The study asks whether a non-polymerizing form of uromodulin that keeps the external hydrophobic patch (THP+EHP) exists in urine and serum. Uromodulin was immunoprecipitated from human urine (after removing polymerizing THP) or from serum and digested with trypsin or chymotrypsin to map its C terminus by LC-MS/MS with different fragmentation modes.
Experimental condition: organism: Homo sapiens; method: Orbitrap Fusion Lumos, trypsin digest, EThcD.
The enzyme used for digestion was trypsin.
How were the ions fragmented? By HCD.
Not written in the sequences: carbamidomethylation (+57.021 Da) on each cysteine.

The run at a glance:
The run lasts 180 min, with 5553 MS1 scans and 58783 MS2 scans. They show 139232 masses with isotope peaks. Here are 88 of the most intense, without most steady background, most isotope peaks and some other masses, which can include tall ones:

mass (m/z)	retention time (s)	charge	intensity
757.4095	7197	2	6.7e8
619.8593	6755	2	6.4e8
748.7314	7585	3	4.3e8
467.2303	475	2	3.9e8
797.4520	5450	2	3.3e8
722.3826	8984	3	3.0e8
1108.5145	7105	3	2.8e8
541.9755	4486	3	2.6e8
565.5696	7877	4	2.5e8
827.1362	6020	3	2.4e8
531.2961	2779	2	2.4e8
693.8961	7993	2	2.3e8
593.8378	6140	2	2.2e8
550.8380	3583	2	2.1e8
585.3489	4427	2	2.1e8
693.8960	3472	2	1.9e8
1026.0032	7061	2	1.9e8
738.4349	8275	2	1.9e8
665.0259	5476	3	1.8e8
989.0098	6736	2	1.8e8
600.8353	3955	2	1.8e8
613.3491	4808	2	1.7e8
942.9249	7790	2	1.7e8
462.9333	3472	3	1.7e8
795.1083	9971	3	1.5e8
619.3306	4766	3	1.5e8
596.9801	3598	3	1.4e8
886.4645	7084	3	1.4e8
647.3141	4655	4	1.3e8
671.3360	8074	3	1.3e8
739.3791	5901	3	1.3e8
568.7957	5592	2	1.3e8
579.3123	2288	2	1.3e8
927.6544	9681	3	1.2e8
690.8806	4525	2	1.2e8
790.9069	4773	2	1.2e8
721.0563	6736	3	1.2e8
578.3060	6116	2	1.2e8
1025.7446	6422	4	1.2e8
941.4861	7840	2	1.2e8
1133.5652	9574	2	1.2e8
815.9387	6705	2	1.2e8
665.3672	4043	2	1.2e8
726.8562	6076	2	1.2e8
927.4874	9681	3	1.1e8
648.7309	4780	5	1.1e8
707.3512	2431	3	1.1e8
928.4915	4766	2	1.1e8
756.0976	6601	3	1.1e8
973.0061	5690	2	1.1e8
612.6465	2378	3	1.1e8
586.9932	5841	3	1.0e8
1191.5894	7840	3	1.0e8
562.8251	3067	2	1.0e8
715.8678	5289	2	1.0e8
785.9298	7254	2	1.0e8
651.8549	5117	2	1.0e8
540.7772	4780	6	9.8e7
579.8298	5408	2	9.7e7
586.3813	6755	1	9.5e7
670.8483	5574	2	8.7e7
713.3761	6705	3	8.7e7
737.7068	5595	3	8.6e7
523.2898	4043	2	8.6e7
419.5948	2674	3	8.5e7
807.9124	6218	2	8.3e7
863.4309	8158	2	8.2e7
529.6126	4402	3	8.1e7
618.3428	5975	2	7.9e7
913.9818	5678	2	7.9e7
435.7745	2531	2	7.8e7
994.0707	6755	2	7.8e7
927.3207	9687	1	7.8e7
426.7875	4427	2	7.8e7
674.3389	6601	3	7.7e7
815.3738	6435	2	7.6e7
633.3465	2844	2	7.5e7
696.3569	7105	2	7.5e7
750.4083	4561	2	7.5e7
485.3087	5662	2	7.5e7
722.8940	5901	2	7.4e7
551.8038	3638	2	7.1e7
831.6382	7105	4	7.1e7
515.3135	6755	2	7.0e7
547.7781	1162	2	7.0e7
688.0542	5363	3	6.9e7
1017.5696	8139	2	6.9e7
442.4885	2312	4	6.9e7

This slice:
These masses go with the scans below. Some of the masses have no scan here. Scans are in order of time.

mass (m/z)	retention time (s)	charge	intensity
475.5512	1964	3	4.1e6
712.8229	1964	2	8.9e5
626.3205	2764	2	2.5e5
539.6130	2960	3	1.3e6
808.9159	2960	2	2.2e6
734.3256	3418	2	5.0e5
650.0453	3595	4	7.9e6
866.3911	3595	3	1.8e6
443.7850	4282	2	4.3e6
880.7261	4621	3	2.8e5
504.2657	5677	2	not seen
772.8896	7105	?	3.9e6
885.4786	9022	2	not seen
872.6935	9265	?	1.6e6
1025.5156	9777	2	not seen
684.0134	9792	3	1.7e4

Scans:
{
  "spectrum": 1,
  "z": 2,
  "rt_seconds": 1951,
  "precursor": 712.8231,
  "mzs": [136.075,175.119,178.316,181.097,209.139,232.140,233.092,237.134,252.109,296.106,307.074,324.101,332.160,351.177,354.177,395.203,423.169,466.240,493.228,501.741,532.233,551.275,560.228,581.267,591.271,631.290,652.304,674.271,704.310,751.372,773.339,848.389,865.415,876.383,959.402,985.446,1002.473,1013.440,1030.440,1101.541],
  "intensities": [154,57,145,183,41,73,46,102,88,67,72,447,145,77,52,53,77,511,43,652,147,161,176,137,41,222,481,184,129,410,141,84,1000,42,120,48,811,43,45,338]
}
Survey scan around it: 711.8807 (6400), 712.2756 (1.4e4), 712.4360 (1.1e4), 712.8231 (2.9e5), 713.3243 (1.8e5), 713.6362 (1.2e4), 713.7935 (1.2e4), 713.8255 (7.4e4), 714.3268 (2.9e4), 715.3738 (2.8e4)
Putative peptide: YCVHNVADAYGR
Confidence: very high, 99%
Other possibilities: n/a
Explained peaks: y8 865.415, y9 1002.473, y9^2+ 501.741, y4 466.240, y6 652.304, b2 324.101, y7 751.372, y10 1101.541, y11^2+ 631.290, b5 674.271, b4 560.228, y10^2+ 551.275, Imm-Y 136.075, a4 532.233, b6 773.339, y5 581.267, prec-NH3^2+ 704.310, b8 959.402, VH internal 237.134, HN internal 252.109, y8-NH3 848.389, VHN internal 351.177, b3 423.169, y2 232.140, a2 296.106, y1 175.119, y3 395.203, y9-NH3 985.446, b9 1030.440, y9-NH3^2+ 493.228, VH-CO internal 209.139

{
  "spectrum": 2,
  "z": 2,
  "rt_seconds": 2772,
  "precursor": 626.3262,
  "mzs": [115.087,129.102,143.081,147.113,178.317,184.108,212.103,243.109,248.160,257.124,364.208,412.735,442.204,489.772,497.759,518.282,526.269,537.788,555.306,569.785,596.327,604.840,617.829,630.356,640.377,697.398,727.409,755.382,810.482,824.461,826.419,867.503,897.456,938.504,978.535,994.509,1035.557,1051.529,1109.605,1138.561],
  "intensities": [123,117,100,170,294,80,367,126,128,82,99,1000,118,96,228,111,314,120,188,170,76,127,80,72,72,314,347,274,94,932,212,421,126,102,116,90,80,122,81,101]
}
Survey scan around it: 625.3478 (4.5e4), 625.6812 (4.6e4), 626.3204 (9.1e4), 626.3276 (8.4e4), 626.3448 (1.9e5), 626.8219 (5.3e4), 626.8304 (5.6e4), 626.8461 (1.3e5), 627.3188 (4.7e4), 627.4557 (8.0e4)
Putative peptide: LSGPAAGHDWLK
Confidence: very high, 99%
Other possibilities: n/a
Explained peaks: y10^2+ 526.269, y6 755.382, y9^2+ 497.759, y7 826.419, y11^2+ 569.785, y1 147.113, y8 897.456, y10 1051.529, y1-H2O 129.102, y11 1138.561, y9 994.509

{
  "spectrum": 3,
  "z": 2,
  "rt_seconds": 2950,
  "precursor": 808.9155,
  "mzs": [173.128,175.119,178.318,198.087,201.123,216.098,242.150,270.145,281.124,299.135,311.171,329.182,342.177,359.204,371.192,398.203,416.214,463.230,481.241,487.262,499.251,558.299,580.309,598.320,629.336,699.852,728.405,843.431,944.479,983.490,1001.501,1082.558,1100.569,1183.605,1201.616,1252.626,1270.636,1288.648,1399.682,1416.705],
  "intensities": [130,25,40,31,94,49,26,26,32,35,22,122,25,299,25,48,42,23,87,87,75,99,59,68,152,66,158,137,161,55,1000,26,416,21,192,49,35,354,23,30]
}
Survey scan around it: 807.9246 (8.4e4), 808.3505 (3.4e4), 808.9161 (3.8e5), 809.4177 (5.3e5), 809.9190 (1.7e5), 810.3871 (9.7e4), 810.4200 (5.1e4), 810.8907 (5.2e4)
Putative peptide: SLQSTVGTDVAAQPSR
Confidence: very high, 99%
Other possibilities: n/a
Explained peaks: y10 1001.501, y11 1100.569, y13 1288.648, y3 359.204, y12 1201.616, y9 944.479, y7 728.405, y6 629.336, y8 843.431, a2 173.128, b3 329.182, y5 558.299, b2 201.123, y4 487.262, b5-H2O 499.251, b6-H2O 598.320, y14-H2O^2+ 699.852, y10-H2O 983.490, QS internal 216.098, b4-H2O 398.203, b4 416.214, y13-H2O 1270.636, QS-H2O internal 198.087, y14 1416.705, y11-H2O 1082.558, LQ internal 242.150, y1 175.119, y3-NH3 342.177, y14-NH3 1399.682, b3-H2O 311.171, y12-H2O 1183.605

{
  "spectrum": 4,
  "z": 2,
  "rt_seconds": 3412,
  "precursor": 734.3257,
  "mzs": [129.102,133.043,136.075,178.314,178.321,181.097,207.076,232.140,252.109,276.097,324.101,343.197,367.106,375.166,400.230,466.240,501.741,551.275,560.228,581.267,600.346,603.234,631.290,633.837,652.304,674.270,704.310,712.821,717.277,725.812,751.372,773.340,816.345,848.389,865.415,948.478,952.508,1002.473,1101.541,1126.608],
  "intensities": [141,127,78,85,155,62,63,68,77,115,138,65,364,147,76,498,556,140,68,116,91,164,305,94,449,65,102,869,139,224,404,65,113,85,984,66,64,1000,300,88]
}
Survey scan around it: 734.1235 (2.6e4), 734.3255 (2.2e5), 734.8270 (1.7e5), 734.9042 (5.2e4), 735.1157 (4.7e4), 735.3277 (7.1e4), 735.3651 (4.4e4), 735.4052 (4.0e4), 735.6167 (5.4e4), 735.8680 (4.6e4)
Compared with scan 1, this peptide measures about 43.01 Da heavier. Shared peaks include that scan's y6, y7, y8, y9, y9^2+, y10, y10^2+ and y11^2+. Shifted by that mass: that scan's b2 to 367.106, b4 to 603.234, b5 to 717.277, b6 to 816.345.
Putative peptide: (carb)-YCVHNVADAYGR
Confidence: high, 85%
Other possibilities: n/a
Explained peaks: y9 1002.473, y8 865.415, y9^2+ 501.741, y4 466.240, y6 652.304, y7 751.372, b2 367.106, y11^2+ 631.290, y10 1101.541, prec-NH3^2+ 725.812, b4 603.234, y10^2+ 551.275, b5 717.277, Imm-C(cam) 133.043, y5 581.267, b6 816.345, y8-NH3 848.389, Imm-Y 136.075, HN internal 252.109, y2 232.140, b1 207.076

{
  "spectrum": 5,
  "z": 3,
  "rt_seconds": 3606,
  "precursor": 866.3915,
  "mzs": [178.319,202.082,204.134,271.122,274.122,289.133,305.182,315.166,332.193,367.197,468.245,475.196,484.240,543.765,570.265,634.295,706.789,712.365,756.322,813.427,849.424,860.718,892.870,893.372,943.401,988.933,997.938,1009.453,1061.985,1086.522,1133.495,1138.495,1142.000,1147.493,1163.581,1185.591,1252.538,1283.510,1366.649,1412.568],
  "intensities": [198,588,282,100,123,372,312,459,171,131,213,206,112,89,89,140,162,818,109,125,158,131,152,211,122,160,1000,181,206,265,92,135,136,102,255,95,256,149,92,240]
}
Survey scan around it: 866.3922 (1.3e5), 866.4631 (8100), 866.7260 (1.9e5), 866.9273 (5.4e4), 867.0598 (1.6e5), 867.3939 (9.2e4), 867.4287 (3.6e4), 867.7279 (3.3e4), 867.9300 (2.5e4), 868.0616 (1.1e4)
Putative peptide: SNLCKPLGTDVCNECHPFYTGK
Confidence: very high, 99%
Other possibilities: n/a
Explained peaks: y17^2+ 997.938, y6 712.365, b2 202.082, b3 315.166, CK internal 289.133, y3 305.182, y2 204.134, b10 1086.522, y10 1252.538, y11 1412.568, y4 468.245, y15^2+ M+1 893.372, y18^2+ 1061.985, b4 475.196, y8 1009.453, y11^2+ 706.789, y17-H2O^2+ 988.933, y7 849.424, y15^2+ 892.870, y19^2+ 1142.000, y9 1138.495, prec-NH3^3+ 860.718, b7 813.427, LC internal 274.122, b16^2+ 943.401, PLGTD internal 484.240, y12^2+ 756.322, b11 1185.591, y19-NH3^2+ 1133.495, b10^2+ 543.765
Probably mixed in: FEGHVHFLGQDVYGK (2+), giving y3 367.197, b5 570.265, y10 1163.581, b12 1366.649

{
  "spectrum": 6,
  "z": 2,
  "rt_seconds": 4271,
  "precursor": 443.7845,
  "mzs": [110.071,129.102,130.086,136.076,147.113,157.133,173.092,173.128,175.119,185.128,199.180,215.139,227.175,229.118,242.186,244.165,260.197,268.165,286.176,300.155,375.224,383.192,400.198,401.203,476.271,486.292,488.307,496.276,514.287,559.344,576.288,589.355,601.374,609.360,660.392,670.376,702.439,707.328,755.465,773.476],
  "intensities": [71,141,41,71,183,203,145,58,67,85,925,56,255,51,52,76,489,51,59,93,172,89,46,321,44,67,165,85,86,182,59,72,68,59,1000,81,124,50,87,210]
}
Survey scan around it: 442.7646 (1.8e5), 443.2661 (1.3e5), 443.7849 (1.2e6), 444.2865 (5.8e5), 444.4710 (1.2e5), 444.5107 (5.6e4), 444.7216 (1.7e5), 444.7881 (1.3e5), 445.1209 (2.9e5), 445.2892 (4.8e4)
Putative peptide: LLTALDLK
Confidence: very high, 99%
Other possibilities: n/a
Explained peaks: y6 660.392, a2 199.180, y2 260.197, TALD internal 401.203, b2 227.175, y7 773.476, AL-CO internal 157.133, y1 147.113, y5 559.344, y3 375.224, y4 488.307, TA internal 173.092, y1-H2O 129.102, ALD internal 300.155, y7-H2O 755.465, AL internal 185.128, b6-H2O 609.360, LTA internal 286.176, LT internal 215.139, y2-H2O 242.186, LTA-H2O internal 268.165, LD internal 229.118, y1-NH3 130.086

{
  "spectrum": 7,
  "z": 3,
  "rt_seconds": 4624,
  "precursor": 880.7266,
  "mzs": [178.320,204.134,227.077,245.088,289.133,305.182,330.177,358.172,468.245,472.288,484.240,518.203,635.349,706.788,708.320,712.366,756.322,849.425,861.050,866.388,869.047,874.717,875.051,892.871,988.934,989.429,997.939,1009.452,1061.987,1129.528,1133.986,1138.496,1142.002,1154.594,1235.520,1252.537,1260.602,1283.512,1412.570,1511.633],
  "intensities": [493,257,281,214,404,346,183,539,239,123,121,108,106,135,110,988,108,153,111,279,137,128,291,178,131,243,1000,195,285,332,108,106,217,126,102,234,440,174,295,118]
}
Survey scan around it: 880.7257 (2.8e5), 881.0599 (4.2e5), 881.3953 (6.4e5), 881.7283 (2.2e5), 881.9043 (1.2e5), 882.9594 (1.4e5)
Against scan 5, the neutral mass is about 43.01 Da heavier. Shared peaks include that scan's y10, y11, y11^2+, y12^2+, y15^2+, y17^2+, y18^2+ and y19^2+. Moved by the same mass: scan 5's b2 to 245.088, b3 to 358.172, b4 to 518.203, b10 to 1129.528.
Putative peptide: (carb)-SNLCKPLGTDVCNECHPFYTGK
Confidence: high, 90%
Other possibilities: n/a
Explained peaks: y17^2+ 997.939, y6 712.366, b3 358.172, CK internal 289.133, y3 305.182, b10 1129.528, y11 1412.570, prec-NH3^3+ 875.051, y18^2+ 1061.987, b2-H2O 227.077, y2 204.134, y17-NH3^2+ 989.429, y4 468.245, y10 1252.537, y19^2+ 1142.002, b2 245.088, y8 1009.452, a3 330.177, y15^2+ 892.871, y7 849.425, y11^2+ 706.788, y17-H2O^2+ 988.934, prec-H2O^3+ 874.717, PLGTD internal 484.240, y12 1511.633, y12^2+ 756.322, b4 518.203, y9 1138.496, y10-NH3 1235.520

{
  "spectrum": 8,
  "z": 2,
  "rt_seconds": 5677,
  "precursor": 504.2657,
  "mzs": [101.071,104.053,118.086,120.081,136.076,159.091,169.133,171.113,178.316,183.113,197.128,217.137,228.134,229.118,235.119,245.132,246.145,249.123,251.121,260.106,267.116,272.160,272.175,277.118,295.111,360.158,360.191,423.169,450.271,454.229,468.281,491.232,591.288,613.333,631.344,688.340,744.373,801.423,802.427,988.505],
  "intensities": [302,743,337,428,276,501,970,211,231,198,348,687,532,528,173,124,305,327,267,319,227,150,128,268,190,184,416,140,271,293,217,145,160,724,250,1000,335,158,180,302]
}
Putative peptide: LGTPVYMQV
Confidence: very high, 99%
Other possibilities: n/a
Explained peaks: Imm-M 104.053, b6-H2O 613.333, y2-H2O 228.134, y2-NH3 229.118, PVY internal 360.191, y1 118.086, b7-H2O 744.373, y2 246.145, Imm-Q 101.071, Imm-Y 136.076, b5-H2O 450.271, b6 631.344, b5 468.281, b2 171.113, y3-NH3 360.158, b3 272.160, PVYM internal 491.232, YMQ internal 423.169

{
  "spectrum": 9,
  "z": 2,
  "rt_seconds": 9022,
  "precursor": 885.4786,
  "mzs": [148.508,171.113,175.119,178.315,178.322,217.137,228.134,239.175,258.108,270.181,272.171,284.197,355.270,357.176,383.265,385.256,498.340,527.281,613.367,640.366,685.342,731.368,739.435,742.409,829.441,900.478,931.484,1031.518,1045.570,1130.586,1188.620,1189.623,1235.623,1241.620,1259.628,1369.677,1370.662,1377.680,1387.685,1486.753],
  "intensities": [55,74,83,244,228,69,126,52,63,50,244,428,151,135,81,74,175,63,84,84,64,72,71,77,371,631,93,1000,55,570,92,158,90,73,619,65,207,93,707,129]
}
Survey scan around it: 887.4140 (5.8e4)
Putative peptide: LGLVQEVMASEDLLPR
Confidence: very high, 99%
Other possibilities: n/a
Explained peaks: y9 1031.518, y12 1387.685, y8 900.478, y11 1259.628, y10 1130.586, b3 284.197, y7 829.441, y2 272.171, y12-NH3 1370.662, y4 498.340, a4 355.270, VQE internal 357.176, y13 1486.753, VQ internal 228.134, y5 613.367, b6 640.366, y1 175.119, b4 383.265, y6 742.409, b2 171.113, y3 385.256, y11-H2O 1241.620, b7 739.435, y12-H2O 1369.677, y12-H2O^2+ 685.342, QE internal 258.108, GLV internal 270.181

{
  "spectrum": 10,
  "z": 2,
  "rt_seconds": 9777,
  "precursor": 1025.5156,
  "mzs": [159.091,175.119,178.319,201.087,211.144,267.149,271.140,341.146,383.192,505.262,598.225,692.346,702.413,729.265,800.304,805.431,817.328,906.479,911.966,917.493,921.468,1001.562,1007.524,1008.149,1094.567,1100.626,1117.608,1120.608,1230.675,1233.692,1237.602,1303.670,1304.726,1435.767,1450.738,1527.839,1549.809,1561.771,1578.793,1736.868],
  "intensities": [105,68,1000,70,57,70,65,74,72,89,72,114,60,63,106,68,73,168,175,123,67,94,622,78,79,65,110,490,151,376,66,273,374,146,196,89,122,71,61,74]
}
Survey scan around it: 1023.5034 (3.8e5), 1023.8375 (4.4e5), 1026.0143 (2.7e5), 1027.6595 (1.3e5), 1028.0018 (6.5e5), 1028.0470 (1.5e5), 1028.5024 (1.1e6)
Putative peptide: AGWGENMALITTLANGFGAR
Confidence: very high, 99%
Other possibilities: n/a
Explained peaks: y10 1007.524, y11 1120.608, y12 1233.692, y13 1304.726, y9 906.479, y14 1435.767, y15 1549.809, y7 692.346, b8-NH3 800.304, Imm-W 159.091, b8 817.328, b6-NH3 598.225, y1 175.119, y8 805.431, b7-NH3 729.265

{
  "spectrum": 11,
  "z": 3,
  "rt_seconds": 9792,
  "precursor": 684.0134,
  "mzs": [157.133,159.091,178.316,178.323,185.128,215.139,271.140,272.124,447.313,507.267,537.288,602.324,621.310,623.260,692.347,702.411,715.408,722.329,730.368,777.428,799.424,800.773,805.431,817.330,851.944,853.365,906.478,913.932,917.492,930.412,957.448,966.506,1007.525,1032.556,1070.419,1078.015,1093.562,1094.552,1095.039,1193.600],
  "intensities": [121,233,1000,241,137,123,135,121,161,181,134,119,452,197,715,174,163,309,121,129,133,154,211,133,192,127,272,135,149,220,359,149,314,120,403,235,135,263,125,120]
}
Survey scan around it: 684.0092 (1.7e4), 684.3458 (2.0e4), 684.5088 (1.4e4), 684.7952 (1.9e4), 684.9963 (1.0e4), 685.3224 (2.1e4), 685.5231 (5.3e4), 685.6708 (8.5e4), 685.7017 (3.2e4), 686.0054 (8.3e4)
Same neutral mass as scan 10, in a different charge state and at about the same time. Shared peaks include that scan's b8, y7, y8, y9 and y10.
Putative peptide: AGWGENMALITTLANGFGAR
Confidence: high, 90%
Other possibilities: n/a
Explained peaks: y7 692.347, y6 621.310, y10 1007.525, y9 906.478, Imm-W 159.091, b9 930.412, y8 805.431, y5 507.267, b8 817.330

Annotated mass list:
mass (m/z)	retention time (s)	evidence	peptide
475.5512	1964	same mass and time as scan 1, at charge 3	YCVHNVADAYGR
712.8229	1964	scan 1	YCVHNVADAYGR
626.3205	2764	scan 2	LSGPAAGHDWLK
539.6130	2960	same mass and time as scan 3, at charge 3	SLQSTVGTDVAAQPSR
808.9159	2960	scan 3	SLQSTVGTDVAAQPSR
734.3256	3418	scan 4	(carb)-YCVHNVADAYGR
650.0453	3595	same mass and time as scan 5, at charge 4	SNLCKPLGTDVCNECHPFYTGK
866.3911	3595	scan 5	SNLCKPLGTDVCNECHPFYTGK
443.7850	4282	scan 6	LLTALDLK
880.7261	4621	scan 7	(carb)-SNLCKPLGTDVCNECHPFYTGK
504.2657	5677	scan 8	LGTPVYMQV
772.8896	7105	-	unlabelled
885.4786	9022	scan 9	LGLVQEVMASEDLLPR
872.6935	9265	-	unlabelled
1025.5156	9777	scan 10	AGWGENMALITTLANGFGAR
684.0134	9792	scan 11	AGWGENMALITTLANGFGAR